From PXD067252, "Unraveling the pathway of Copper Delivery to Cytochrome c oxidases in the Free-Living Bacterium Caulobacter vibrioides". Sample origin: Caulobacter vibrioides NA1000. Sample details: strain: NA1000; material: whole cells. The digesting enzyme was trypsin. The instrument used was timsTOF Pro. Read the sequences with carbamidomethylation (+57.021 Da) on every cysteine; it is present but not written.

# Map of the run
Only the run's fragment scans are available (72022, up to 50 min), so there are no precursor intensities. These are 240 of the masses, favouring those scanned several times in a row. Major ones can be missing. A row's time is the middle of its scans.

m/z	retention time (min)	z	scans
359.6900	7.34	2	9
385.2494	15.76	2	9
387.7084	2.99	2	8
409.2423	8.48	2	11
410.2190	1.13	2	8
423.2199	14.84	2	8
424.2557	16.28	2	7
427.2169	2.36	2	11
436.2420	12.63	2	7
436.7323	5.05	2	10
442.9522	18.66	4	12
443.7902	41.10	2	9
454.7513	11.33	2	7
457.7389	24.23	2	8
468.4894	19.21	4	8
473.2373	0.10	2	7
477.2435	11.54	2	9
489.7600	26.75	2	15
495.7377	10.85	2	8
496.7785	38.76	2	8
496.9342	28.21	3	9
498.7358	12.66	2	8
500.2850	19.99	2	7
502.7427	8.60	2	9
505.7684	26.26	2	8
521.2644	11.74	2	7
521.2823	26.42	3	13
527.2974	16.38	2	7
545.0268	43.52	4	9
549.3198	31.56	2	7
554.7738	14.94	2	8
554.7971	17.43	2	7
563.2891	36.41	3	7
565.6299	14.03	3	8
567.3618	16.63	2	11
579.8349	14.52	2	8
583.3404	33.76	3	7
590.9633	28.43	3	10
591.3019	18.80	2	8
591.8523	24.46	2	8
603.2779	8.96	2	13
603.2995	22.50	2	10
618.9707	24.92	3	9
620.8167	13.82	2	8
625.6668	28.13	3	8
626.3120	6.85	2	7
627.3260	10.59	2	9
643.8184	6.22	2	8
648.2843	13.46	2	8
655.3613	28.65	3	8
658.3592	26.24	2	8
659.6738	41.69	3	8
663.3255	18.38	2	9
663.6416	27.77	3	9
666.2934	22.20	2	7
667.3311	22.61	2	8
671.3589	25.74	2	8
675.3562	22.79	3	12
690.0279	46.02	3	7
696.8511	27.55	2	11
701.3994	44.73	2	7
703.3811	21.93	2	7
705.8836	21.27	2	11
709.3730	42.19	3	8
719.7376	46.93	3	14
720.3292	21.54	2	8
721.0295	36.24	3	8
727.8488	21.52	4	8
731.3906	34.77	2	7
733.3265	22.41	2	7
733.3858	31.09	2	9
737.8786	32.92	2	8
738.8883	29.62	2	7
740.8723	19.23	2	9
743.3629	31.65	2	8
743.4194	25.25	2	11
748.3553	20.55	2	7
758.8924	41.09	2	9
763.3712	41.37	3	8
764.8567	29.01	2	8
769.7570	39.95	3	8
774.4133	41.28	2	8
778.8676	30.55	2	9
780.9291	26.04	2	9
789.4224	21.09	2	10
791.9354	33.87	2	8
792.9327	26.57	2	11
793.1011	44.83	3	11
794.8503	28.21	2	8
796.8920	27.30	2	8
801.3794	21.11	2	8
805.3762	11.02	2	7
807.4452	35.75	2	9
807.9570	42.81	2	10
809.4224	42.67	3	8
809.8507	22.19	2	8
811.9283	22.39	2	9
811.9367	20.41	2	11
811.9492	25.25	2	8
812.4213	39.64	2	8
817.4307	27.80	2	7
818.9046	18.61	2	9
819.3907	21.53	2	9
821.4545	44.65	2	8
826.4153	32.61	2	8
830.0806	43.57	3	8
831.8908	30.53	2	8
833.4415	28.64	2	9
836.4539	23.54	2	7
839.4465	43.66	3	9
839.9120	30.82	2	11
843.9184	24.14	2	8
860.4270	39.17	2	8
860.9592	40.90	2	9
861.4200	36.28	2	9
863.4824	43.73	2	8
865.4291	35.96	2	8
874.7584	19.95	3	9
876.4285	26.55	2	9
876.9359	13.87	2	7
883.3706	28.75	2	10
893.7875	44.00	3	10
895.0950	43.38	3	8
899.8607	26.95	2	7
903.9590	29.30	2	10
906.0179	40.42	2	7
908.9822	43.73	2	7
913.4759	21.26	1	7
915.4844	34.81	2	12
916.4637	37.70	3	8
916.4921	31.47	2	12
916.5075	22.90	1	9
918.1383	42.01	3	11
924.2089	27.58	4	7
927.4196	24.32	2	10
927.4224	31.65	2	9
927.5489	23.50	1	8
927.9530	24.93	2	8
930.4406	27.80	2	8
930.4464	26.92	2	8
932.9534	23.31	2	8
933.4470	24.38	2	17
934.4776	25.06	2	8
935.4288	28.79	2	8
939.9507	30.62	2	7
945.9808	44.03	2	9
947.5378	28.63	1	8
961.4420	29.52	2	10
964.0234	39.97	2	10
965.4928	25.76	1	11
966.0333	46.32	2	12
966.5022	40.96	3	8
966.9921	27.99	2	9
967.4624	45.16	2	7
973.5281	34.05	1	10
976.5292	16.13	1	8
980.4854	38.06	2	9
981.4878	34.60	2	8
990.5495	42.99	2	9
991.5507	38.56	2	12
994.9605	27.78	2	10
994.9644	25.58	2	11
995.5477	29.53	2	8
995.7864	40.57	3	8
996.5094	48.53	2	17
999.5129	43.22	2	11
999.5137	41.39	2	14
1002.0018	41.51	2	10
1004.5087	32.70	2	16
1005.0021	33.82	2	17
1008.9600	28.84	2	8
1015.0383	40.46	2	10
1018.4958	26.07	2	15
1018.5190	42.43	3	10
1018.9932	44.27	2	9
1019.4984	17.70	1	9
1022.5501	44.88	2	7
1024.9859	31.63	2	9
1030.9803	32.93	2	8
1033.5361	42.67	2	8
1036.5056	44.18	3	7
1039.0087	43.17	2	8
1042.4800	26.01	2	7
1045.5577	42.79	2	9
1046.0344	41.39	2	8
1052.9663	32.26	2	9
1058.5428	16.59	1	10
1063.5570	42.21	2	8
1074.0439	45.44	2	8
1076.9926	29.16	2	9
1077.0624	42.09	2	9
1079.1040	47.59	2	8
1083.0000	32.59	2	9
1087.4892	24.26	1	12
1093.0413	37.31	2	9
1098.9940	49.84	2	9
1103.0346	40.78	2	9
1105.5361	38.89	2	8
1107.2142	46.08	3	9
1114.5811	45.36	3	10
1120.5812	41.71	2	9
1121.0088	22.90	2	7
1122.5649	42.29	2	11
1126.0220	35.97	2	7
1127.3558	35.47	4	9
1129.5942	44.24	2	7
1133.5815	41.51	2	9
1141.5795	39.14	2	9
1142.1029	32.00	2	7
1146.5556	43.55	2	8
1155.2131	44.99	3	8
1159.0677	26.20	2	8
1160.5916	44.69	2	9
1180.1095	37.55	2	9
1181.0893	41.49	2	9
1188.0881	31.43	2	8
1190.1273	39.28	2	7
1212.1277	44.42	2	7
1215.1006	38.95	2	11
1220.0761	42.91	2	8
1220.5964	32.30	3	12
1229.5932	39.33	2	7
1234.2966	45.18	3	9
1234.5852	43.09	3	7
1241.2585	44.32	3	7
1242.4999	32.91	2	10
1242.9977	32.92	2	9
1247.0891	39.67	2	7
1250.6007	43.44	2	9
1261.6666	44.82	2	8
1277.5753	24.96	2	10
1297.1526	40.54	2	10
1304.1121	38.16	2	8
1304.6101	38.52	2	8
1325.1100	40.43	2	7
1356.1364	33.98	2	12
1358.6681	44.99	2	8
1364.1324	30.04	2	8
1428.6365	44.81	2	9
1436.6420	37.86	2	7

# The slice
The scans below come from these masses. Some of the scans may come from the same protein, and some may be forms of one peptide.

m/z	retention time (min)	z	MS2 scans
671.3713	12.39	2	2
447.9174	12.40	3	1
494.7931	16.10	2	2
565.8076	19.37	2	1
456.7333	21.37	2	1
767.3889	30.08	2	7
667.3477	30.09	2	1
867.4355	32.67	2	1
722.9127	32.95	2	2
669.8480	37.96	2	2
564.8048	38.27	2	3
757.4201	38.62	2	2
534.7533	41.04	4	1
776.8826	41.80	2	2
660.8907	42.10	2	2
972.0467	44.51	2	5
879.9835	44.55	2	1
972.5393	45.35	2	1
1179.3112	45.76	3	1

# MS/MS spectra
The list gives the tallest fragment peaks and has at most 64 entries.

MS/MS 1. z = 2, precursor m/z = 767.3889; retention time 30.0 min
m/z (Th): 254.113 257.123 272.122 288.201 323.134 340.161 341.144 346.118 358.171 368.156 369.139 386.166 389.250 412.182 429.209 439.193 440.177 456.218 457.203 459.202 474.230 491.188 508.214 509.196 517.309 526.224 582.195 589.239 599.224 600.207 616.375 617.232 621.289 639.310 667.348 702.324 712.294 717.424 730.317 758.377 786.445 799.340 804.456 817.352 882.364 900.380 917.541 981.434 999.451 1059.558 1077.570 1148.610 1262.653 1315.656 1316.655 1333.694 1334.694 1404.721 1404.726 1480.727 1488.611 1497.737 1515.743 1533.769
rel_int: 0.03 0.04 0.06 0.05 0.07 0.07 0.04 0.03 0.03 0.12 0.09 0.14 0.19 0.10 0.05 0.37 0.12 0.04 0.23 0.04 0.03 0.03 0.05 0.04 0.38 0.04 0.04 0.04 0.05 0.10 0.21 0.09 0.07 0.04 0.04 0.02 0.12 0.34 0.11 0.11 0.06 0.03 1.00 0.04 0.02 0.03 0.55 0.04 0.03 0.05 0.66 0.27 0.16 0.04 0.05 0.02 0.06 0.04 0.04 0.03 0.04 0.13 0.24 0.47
Possible peptides:
  EAANACLSTVQTLR	0.99
Peak labels:
y7	804.456
y9	1077.570
y8	917.541
precursor	1533.769
y4	517.309
b5-H2O	439.193
y6	717.424
y10	1148.610
b5	457.203
y5	616.375
y3	389.250
y11	1262.653
b4	386.166
b5-NH3	440.177
b4-H2O	368.156
precursor-H2O 2+	758.377
b7	730.317
b6-NH3	600.207
b6	617.232
b4-NH3	369.139
y7-H2O	786.445
b3	272.122
y2	288.201
b6-H2O	599.224
a5	429.209
y12-NH3	1316.655
y9-H2O	1059.558
y12 2+	667.348
y13	1404.726
internal AAN	257.123
b8	817.352
a6	589.239
internal NACL	459.202
b10-H2O	999.451
b9-H2O	900.380
internal NAC	346.118
b8-H2O	799.340
a4	358.171
b3-H2O	254.113
a7	702.324
y12	1333.694

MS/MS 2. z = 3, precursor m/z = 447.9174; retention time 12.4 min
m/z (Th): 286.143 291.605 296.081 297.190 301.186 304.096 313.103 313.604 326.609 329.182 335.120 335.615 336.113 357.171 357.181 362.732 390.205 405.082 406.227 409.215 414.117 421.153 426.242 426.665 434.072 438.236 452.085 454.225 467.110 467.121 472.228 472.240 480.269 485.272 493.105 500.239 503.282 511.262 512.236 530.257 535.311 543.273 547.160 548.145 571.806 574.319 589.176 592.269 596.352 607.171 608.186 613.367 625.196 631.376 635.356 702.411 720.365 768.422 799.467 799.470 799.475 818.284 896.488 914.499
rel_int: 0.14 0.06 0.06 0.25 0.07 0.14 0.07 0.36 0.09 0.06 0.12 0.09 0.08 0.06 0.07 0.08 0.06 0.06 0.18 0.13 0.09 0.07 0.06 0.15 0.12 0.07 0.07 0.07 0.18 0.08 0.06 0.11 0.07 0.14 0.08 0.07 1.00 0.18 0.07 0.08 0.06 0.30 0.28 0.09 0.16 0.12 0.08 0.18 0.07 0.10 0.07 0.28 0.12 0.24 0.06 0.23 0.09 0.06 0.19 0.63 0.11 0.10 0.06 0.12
Possible peptides:
  AKEVDPAKPSATK	0.99
Peak labels:
y5	503.282
b5	543.273
y6-H2O	613.367
internal PAK	297.190
y6	631.376
y7	702.411
y8	799.467
y4	406.227
y11 2+	571.806
y5-H2O	485.272
y9	914.499
internal KEVD	472.240
a3	301.186
b3	329.182
y9-H2O	896.488

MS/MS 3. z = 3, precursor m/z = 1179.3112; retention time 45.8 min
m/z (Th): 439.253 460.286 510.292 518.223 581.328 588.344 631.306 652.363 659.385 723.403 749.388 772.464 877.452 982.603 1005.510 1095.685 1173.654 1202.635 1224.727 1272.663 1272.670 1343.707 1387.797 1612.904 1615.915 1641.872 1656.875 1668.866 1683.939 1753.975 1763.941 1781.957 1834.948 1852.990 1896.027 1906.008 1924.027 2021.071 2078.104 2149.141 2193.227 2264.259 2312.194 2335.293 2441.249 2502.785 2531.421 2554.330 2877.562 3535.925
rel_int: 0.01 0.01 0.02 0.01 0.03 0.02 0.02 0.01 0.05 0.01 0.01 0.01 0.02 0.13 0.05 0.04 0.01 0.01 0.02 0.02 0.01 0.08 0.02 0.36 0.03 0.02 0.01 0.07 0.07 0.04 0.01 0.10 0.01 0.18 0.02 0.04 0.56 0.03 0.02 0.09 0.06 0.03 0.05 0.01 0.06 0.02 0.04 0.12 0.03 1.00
Possible peptides:
  GALDHLAAQGAPVAAPDIIAAPGAYELPLIAQTLAR	0.99
Peak labels:
precursor	3535.925
b21	1924.027
y15	1612.904
b20	1852.990
y9	982.603
b27	2554.330
b19	1781.957
b24	2149.141
b15	1343.707
y16	1683.939
b18	1668.866
y21	2193.227
b26	2441.249
y6	659.385
b25	2312.194
b11	1005.510
b21-H2O	1906.008
y10	1095.685
y25	2531.421
y22	2264.259
b30	2877.562
internal PDIIAA	581.328
b22	2021.071
y11	1224.727
b23	2078.104
a21	1896.027
internal PGAYEL	631.306
y5	588.344
internal PDIIA	510.292
y12	1387.797
b9	877.452
y7	772.464
internal PGAYE	518.223
b14	1272.670
internal PDII	439.253
b19-H2O	1763.941
b8	749.388
y23	2335.293
y4	460.286

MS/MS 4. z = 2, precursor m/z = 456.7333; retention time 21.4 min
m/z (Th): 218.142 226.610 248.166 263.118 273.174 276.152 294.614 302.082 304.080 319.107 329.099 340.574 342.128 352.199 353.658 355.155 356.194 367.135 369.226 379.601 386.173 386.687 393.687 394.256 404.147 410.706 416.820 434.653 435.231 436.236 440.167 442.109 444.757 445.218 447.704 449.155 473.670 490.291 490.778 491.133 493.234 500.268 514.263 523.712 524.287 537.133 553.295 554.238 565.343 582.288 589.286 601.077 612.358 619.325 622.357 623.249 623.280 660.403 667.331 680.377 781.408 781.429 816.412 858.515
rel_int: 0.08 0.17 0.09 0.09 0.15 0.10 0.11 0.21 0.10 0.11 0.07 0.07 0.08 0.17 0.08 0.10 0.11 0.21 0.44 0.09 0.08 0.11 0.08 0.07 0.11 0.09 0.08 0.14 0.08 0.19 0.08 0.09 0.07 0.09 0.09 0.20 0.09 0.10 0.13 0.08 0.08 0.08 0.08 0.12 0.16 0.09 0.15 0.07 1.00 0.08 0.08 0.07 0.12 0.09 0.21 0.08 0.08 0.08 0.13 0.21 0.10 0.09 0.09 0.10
Possible peptides:
  MTDPVPPR	0.99
Peak labels:
y5	565.343
y3	369.226
y6	680.377
y3-NH3	352.199
y7	781.429
b6-H2O	623.280

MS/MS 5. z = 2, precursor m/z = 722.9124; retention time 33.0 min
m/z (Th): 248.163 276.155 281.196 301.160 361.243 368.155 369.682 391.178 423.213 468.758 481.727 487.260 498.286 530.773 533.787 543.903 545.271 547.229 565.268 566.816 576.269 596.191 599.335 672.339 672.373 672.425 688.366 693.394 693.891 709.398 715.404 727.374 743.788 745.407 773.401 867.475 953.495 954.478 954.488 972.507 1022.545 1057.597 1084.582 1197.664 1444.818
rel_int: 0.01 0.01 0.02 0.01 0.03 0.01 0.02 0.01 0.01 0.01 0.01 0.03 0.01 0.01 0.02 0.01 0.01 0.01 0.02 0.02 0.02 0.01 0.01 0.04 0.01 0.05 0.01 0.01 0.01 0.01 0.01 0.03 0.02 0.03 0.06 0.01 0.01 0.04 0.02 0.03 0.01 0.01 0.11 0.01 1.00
Possible peptides:
  RPLSSMTPTILTK	0.90
Peak labels:
precursor	1444.818
b10	1084.582
b7	773.401
y6	672.425
b9-NH3	954.478
b6	672.339
y3	361.243
b10-H2O 2+	533.787
b9-H2O	953.495
b11	1197.664
b11 2+	599.335
y2	248.163

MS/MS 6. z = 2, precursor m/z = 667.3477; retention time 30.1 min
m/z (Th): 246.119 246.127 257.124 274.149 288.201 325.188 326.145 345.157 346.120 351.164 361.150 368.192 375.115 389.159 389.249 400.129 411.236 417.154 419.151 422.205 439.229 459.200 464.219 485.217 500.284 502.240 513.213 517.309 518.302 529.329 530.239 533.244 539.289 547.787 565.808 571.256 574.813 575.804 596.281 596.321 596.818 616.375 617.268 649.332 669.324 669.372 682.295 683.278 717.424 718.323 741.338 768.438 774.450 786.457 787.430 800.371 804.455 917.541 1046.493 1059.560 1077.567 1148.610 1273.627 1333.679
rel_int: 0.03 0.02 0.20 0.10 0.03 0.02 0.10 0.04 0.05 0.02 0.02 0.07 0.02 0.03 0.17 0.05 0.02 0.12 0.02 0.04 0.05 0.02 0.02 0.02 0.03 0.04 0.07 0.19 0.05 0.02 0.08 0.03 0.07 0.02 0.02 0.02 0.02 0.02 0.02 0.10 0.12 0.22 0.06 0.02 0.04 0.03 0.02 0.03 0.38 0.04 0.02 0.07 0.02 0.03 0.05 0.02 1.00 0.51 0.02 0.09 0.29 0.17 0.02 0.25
Compared with scan 1, the neutral mass is about 200.08 Da lighter. Recurring here: that scan's y3, y4, y5, y6, y7, y8, y9 and y10. Shifted by that mass: that scan's b5 to 257.124 (b3 here), b6 to 417.154 (b4 here), b7 to 530.239 (b5 here), b8 to 617.268 (b6 here).
Possible peptides:
  ANACLSTVQTLR	0.99
Peak labels:
y7	804.455
y8	917.541
y6	717.424
y9	1077.567
precursor	1333.679
y5	616.375
b3	257.124
y4	517.309
y3	389.249
y10	1148.610
b4	417.154
y9-H2O	1059.560
b5	530.239
y9 2+	539.289
b5-NH3	513.213
b6	617.268
y7-NH3	787.430
b4-NH3	400.129
internal NAC	346.120
internal ACL	345.157
b7	718.323
a5	502.240
y2	288.201
y7-H2O	786.457
a4	389.159
y4-NH3	500.284
b10	1046.493
y10-H2O 2+	565.808
y10 2+	574.813
b8-NH3	800.371
internal NACL	459.200

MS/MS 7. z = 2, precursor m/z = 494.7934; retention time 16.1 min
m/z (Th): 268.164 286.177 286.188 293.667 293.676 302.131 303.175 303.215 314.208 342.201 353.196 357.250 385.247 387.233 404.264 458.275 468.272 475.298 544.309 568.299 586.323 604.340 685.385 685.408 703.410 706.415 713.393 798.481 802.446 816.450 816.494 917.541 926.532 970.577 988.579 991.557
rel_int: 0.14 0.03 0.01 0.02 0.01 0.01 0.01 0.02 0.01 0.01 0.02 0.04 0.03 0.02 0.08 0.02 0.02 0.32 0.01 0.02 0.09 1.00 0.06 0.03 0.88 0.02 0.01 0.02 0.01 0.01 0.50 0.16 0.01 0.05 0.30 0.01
Possible peptides:
  ATLVEATKR	0.50
  ATIVEATKR	0.50
Peak labels (best match):
y5	604.340
y6	703.410
y7	816.494
y4	475.298
precursor	988.579
y8	917.541
b3-H2O	268.164
y5-H2O	586.323
y3	404.264
a4	357.250
b3	286.177
b4	385.247
y6-H2O	685.408
y5-H2O 2+	293.667
y2	303.215
y3-NH3	387.233
y4-NH3	458.275
y7-H2O	798.481
internal LVE	342.201
internal TLV	314.208
y2-NH3	286.188

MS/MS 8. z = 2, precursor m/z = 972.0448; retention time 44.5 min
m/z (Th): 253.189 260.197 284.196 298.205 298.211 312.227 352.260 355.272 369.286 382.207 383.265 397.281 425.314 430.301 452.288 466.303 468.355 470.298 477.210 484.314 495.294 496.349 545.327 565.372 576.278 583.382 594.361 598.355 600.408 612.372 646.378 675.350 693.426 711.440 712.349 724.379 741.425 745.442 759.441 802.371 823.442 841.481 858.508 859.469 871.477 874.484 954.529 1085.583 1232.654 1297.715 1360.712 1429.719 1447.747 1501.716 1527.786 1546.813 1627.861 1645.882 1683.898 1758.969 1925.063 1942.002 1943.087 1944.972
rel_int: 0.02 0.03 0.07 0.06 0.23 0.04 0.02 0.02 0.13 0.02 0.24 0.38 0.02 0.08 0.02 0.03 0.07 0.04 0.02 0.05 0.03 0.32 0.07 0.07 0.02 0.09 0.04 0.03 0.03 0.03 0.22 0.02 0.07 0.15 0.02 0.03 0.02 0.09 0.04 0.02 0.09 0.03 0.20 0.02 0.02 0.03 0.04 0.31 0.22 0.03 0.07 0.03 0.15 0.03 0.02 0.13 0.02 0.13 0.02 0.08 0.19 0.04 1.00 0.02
Possible peptides:
  IAIVVSQFNPEVTDGLLK	0.99
Peak labels:
precursor	1943.087
b4	397.281
b5	496.349
y10	1085.583
internal AIVV	383.265
b3	298.211
y6	646.378
y11	1232.654
b8	858.508
b7	711.440
y13	1447.747
y14	1546.813
a4	369.286
y15	1645.882
y15 2+	823.442
b6	583.382
y7	745.442
y16	1758.969
y4	430.301
b7-H2O	693.426
y12	1360.712
a5	468.355
internal AIV	284.196
y5	545.327
b6-H2O	565.372
internal IVV	312.227
b8-NH3	841.481
y2	260.197
y8	874.484
y13 2+	724.379
b12	1297.715
y15-H2O	1627.861
internal SQFN	477.210
b16	1683.898
y16-NH3 2+	871.477
y3-H2O	355.272

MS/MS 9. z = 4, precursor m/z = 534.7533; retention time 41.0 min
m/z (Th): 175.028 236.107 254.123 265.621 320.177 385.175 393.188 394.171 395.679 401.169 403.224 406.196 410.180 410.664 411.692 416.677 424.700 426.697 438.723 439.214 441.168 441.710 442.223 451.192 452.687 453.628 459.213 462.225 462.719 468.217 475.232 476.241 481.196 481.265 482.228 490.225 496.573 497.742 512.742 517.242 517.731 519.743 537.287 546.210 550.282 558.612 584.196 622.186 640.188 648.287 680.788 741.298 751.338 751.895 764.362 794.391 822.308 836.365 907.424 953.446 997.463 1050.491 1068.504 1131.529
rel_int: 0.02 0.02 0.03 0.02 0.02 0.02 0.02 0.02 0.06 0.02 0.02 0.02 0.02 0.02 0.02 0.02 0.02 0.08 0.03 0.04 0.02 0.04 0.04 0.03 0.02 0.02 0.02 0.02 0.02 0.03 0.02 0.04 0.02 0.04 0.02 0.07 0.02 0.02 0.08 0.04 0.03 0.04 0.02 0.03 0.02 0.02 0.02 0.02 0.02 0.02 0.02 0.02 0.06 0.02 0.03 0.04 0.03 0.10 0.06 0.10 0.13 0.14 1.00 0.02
Possible peptides: no reliable match

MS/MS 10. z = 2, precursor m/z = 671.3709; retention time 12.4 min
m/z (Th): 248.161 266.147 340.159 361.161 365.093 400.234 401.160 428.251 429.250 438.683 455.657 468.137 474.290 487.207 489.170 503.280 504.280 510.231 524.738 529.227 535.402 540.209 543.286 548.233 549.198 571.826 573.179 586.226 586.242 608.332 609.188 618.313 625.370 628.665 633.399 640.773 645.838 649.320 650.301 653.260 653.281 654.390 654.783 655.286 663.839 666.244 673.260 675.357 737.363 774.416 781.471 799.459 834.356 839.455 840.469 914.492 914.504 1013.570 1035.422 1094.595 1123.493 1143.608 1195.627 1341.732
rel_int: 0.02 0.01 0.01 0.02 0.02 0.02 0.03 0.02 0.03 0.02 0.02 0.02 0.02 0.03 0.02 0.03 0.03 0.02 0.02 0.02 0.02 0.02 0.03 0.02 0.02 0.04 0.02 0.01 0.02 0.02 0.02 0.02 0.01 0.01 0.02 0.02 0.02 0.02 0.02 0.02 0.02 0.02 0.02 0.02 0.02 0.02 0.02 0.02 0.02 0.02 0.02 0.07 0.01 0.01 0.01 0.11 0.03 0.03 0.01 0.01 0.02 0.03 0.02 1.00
Same neutral mass as scan 2, at another charge and at about the same time. Recurring here: scan 2's b5, y5, y8 and y9.
Possible peptides:
  AKEVDPAKPSATK	0.99
Peak labels:
precursor	1341.732
y9	914.492
y8	799.459
b5	543.286
y10	1013.570
y5	503.280
b4	428.251
b12	1195.627
y8-H2O	781.471
y2	248.161
y8 2+	400.234
b8	839.455
b11	1094.595

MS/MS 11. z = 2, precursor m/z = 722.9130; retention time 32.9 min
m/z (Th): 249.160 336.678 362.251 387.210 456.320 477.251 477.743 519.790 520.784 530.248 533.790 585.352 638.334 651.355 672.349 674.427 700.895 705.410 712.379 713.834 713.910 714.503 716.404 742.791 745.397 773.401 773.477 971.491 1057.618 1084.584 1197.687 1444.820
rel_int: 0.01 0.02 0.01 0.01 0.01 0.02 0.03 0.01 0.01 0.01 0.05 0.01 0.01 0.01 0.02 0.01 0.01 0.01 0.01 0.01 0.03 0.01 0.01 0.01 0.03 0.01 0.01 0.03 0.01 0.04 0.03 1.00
The same precursor as scan 5 and at about the same time. Shared peaks include that scan's b6, b7, b10 and b11.
Possible peptides:
  RPLSSMTPTILTK	0.90
Peak labels:
precursor	1444.820
b10-H2O 2+	533.790
b10	1084.584
precursor-H2O 2+	713.910
b9-NH3 2+	477.743
b11	1197.687
b9	971.491
b6	672.349
b6 2+	336.678
b9-H2O 2+	477.251
y7	773.477
y4-H2O	456.320
b7 2+	387.210
b7	773.401

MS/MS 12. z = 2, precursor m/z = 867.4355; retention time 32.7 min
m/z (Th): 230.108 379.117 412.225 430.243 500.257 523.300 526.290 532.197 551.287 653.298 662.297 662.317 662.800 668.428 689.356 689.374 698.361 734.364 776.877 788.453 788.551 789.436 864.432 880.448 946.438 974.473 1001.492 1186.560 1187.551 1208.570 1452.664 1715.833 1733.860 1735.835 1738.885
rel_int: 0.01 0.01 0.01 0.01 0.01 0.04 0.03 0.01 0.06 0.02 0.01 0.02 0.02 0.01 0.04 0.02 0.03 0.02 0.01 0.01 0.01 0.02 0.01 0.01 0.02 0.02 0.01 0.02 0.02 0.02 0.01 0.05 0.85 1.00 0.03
Possible peptides:
  EVWYRPDVYPQGPK	0.90
Peak labels:
precursor	1733.860
y6	689.356
y5	526.290
b5	734.364
b7	946.438
b9	1208.570
y4-NH3	412.225

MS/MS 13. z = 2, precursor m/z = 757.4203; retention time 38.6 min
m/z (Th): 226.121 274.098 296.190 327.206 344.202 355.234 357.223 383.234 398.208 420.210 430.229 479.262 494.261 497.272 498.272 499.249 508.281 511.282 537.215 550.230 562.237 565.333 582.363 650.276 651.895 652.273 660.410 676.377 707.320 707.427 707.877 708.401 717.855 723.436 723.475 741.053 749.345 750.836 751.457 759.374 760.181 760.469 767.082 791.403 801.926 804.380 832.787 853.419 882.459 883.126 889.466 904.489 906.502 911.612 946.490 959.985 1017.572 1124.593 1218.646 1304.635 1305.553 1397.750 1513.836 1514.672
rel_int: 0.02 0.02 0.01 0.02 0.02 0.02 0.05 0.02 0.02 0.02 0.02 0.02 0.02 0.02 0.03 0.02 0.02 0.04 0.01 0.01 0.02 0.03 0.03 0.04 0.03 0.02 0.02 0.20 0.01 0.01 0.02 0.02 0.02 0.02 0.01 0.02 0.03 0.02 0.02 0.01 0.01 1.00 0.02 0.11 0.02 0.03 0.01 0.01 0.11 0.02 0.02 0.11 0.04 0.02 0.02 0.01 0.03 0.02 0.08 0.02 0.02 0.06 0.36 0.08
Possible peptides:
  VPVSNLIDPAYVAR	0.99
Peak labels:
precursor	1513.836
y6	676.377
y7	791.403
y8	904.489
y11	1218.646
y13-NH3	1397.750
y9	1017.572
b5	497.272
y4	508.281
b5-H2O	479.262
b7	723.436

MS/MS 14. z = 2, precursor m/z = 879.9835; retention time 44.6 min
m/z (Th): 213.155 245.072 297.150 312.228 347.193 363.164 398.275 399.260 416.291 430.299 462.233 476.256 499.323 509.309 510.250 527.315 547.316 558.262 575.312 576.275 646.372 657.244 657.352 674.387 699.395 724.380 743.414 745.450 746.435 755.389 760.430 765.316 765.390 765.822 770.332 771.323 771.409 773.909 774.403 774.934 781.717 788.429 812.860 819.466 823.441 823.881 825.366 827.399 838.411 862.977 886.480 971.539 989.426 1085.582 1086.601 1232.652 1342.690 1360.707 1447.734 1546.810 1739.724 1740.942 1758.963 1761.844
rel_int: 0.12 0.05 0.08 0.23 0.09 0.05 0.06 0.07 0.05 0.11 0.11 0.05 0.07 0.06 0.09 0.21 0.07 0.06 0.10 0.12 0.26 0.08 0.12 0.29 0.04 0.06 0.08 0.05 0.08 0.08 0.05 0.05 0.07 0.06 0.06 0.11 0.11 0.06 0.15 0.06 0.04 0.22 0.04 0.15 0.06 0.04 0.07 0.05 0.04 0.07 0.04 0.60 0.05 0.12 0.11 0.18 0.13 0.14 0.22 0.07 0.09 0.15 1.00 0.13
Relative to scan 8, the neutral mass is about 184.12 Da lighter. The peaks in common include that scan's y7, y10, y11, y12, y13, y13 2+, y14 and y15 2+. Shifted by that mass: that scan's b5 to 312.228 (b3 here), b6 to 399.260 (b4 here), b7 to 527.315 (b5 here), b8 to 674.387 (b6 here).
Possible peptides:
  IVVSQFNPEVTDGLLK	0.99
Peak labels:
precursor	1758.963
y9	971.539
b6	674.387
y6	646.372
b3	312.228
b7	788.429
y13	1447.734
b5	527.315
y11	1232.652
y12	1360.707
y12-H2O	1342.690
y10	1085.582
y4	430.299
b7-NH3	771.409
internal VSQF	462.233
a5	499.323
y14-NH3 2+	765.390
y14	1546.810
b4	399.260
b5-H2O	509.309
y14 2+	773.909
y13 2+	724.380
y15 2+	823.441
y7	745.450
internal SQF	363.164
a7	760.430

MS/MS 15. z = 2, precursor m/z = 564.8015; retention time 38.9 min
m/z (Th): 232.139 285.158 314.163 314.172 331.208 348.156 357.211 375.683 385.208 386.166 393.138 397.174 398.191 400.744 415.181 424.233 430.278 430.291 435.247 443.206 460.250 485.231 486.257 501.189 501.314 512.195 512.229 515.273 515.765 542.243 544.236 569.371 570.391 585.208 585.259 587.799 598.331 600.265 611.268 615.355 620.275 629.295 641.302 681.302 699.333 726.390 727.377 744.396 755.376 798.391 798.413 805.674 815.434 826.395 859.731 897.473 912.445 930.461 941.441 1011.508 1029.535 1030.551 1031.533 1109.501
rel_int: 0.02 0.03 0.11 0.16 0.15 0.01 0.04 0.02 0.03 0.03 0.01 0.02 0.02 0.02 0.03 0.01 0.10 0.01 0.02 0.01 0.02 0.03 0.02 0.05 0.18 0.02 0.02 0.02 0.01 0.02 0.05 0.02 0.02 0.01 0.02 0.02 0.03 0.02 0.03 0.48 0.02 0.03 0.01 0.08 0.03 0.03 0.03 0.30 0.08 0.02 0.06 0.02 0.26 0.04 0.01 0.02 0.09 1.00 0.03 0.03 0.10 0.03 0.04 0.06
Possible peptides: no reliable match

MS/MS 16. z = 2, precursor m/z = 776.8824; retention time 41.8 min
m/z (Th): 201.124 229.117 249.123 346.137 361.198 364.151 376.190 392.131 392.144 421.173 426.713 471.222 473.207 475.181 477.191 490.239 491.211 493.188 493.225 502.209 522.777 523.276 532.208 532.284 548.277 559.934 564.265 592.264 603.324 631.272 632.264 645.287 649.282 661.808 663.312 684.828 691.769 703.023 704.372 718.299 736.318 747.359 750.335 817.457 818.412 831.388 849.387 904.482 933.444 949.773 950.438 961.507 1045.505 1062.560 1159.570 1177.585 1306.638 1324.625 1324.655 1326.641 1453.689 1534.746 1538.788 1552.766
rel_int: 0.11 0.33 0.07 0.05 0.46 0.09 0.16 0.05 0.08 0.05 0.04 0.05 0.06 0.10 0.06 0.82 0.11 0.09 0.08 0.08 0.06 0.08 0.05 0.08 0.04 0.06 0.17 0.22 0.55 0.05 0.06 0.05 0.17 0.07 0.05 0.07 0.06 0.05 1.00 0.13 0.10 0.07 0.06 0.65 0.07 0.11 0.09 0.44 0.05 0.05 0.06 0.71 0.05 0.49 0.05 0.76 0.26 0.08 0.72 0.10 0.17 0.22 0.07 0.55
Possible peptides:
  VEFDTGSLTIEWR	0.99
Peak labels:
y5	704.372
y3	490.239
y10	1177.585
y11	1324.655
y8	961.507
y6	817.457
y4	603.324
precursor	1552.766
y9	1062.560
y2	361.198
y7	904.482
b2	229.117
y11-H2O	1306.638
b5	592.264
a5	564.265
y12	1453.689
b6	649.282
b3	376.190
b7-H2O	718.299
a2	201.124
b8-H2O	831.388
b4	491.211
b7	736.318
internal FDT	364.151
b8	849.387
internal EFD	392.144
y9-NH3 2+	523.276
b9	950.438
y9-H2O 2+	522.777
b4-H2O	473.207
b6-H2O	631.272
internal FDT-H2O	346.137
y10-H2O	1159.570
b10-H2O	1045.505
internal FDTG	421.173

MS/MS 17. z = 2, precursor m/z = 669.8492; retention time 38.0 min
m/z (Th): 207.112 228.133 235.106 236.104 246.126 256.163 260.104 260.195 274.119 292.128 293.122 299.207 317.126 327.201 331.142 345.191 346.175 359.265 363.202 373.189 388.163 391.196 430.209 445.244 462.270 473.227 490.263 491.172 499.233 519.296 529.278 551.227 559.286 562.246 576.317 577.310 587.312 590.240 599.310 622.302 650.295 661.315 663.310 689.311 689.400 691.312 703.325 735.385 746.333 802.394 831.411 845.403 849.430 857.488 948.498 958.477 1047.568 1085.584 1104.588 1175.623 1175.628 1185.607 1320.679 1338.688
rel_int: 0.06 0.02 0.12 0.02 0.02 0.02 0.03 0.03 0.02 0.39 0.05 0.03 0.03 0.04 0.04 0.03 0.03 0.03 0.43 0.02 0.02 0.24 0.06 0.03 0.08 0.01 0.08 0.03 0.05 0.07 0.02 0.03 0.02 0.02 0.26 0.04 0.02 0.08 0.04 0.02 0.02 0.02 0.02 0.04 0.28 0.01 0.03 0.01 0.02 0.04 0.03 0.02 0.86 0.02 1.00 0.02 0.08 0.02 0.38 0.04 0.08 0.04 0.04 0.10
Possible peptides:
  YAGVVCLGCVIK	0.99
Peak labels:
y8	948.498
y7	849.430
a4	363.202
b3	292.128
y10	1104.588
y6	689.400
y5	576.317
b4	391.196
b2	235.106
precursor	1338.688
y9	1047.568
a5	462.270
y11	1175.628
b5	490.263
y4	519.296
a2	207.112
internal VCLG	430.209
internal AGVV	327.201
b8-H2O	802.394
internal CLG	331.142
y3	359.265
internal CLGC	491.172
internal GCV	317.126
y2	260.195
internal VC	260.104
b4-H2O	373.189
a6	622.302
internal AGV	228.133
internal GVV	256.163
b6	650.295
b3-H2O	274.119
y5-NH3	559.286

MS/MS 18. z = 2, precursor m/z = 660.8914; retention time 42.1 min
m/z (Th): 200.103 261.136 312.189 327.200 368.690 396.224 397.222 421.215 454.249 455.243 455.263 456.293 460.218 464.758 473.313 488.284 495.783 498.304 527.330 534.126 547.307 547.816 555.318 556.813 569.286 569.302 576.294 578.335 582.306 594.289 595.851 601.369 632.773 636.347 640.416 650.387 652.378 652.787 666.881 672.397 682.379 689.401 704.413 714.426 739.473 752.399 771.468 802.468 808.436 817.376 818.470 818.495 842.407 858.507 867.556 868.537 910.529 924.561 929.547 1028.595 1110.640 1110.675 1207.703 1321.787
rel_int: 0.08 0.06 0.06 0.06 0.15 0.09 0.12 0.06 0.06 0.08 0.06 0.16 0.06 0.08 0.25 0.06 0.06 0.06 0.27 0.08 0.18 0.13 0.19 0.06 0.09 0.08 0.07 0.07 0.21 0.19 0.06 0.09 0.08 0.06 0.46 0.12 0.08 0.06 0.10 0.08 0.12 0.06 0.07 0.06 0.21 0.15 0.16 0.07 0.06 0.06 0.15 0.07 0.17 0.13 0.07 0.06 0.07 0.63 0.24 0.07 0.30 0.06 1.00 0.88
Possible peptides:
  LPWGQVLAPAIR	0.99
Peak labels:
y11	1207.703
y9	924.561
y6	640.416
y10	1110.640
y5	527.330
y7	739.473
b5	582.306
y10-NH3 2+	547.307
y4	456.293
b3	397.222
precursor-NH3 2+	652.378
y8	867.556
b4	454.249
Probable co-eluting peptide: FTTGAVGHALVASVAQVNLK (3+, m/z 661.70): y5 601.369, y7 771.468, y8 858.507, y9 929.547

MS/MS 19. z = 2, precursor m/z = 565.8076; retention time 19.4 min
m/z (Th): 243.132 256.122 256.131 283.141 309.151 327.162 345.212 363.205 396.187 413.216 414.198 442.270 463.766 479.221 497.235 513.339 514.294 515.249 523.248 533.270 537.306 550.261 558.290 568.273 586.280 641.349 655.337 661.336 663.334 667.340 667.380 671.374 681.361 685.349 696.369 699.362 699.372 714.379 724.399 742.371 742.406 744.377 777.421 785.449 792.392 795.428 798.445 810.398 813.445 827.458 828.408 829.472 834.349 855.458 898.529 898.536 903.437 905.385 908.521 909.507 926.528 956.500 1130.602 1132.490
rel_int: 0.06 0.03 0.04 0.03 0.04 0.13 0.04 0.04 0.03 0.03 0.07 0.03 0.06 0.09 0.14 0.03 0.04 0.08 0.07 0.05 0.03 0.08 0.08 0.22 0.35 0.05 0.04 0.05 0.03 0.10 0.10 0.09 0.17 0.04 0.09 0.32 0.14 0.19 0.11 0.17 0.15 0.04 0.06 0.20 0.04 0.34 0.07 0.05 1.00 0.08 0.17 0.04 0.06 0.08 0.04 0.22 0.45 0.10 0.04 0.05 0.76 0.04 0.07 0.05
Possible peptides: no confident match

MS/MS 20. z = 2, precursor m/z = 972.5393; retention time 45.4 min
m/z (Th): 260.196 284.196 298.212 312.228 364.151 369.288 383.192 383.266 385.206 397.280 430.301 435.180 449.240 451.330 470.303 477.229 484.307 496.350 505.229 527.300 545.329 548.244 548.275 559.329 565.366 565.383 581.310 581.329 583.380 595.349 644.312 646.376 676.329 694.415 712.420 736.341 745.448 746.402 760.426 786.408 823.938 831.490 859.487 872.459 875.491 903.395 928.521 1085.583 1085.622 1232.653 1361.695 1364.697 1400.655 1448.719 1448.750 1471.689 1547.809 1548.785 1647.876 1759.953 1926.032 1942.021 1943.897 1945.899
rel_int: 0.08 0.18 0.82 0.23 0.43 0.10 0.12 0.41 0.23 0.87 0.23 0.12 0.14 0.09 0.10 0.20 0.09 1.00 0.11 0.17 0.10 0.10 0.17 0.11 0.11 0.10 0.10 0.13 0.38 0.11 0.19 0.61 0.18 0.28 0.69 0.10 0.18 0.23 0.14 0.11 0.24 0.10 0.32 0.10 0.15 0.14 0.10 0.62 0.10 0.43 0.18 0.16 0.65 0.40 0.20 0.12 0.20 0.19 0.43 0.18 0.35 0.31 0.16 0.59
Against scan 8, the neutral mass is about 0.99 Da heavier. Shared peaks include that scan's b6, y2, y4, y5, y6, y7, y10 and y11. Moved by the same mass: that scan's b7 to 712.420, b8 to 859.487, y12 to 1361.695, y13 to 1448.719, y14 to 1547.809.
Possible peptides:
  IAIVVSQ[Deamidated]FNPEVTDGLLK	0.98
Peak labels:
b5	496.350
b4	397.280
b3	298.212
b7	712.420
y10	1085.583
y6	646.376
y11	1232.653
internal SQ[Deamidated]F	364.151
internal AIVV	383.266
y13	1448.719
b6	583.380
b8	859.487
b7-H2O	694.415
y15 2+	823.938
y4	430.301
internal IVV	312.228
y14	1547.809
y12	1361.695
y16	1759.953
internal AIV	284.196
y7	745.448
b6-H2O	565.366
a4	369.288
y5	545.329
y2	260.196

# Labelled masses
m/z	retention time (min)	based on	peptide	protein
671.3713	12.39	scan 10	AKEVDPAKPSATK	Glutathione hydrolase proenzyme (A0A0H3C2R7)
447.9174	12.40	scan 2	AKEVDPAKPSATK	Glutathione hydrolase proenzyme (A0A0H3C2R7)
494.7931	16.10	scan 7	ATLVEATKR (I or L uncertain)	Ribosomal RNA small subunit methyltransferase E (A0A0H3CF65)
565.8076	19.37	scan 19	unknown	-
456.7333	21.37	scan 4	MTDPVPPR	ribH1
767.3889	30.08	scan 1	EAANACLSTVQTLR	ribH1
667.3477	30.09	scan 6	ANACLSTVQTLR	ribH1
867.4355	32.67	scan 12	EVWYRPDVYPQGPK	ldtX
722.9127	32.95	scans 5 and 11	RPLSSMTPTILTK	Glutathione hydrolase proenzyme (A0A0H3C2R7)
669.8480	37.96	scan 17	YAGVVCLGCVIK	ribH1
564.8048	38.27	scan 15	unknown	-
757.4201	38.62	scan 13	VPVSNLIDPAYVAR	Glutathione hydrolase proenzyme (A0A0H3C2R7)
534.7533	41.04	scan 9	unknown	-
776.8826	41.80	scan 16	VEFDTGSLTIEWR	dapF
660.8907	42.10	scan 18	LPWGQVLAPAIR	Glutathione hydrolase proenzyme (A0A0H3C2R7)
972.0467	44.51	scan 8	IAIVVSQFNPEVTDGLLK	ribH1
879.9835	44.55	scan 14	IVVSQFNPEVTDGLLK	ribH1
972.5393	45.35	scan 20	IAIVVSQ[Deamidated]FNPEVTDGLLK	ribH1
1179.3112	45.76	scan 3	GALDHLAAQGAPVAAPDIIAAPGAYELPLIAQTLAR	ribH1

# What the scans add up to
- Scans 1, 3, 4, 6, 8, 14, 17 and 20: 7 peptides of 6,7-dimethyl-8-ribityllumazine synthase 1 (ribH1, Q9A9S4). These scans cover residues 1-62, 66-77 and 132-145 of its 153 residues.
- Scans 2, 5, 10, 11, 13 and 18: 4 peptides of Glutathione hydrolase proenzyme (CCNA_00103, A0A0H3C2R7). These scans cover residues 153-164, 337-350, 352-364 and 443-455 of its 565 residues.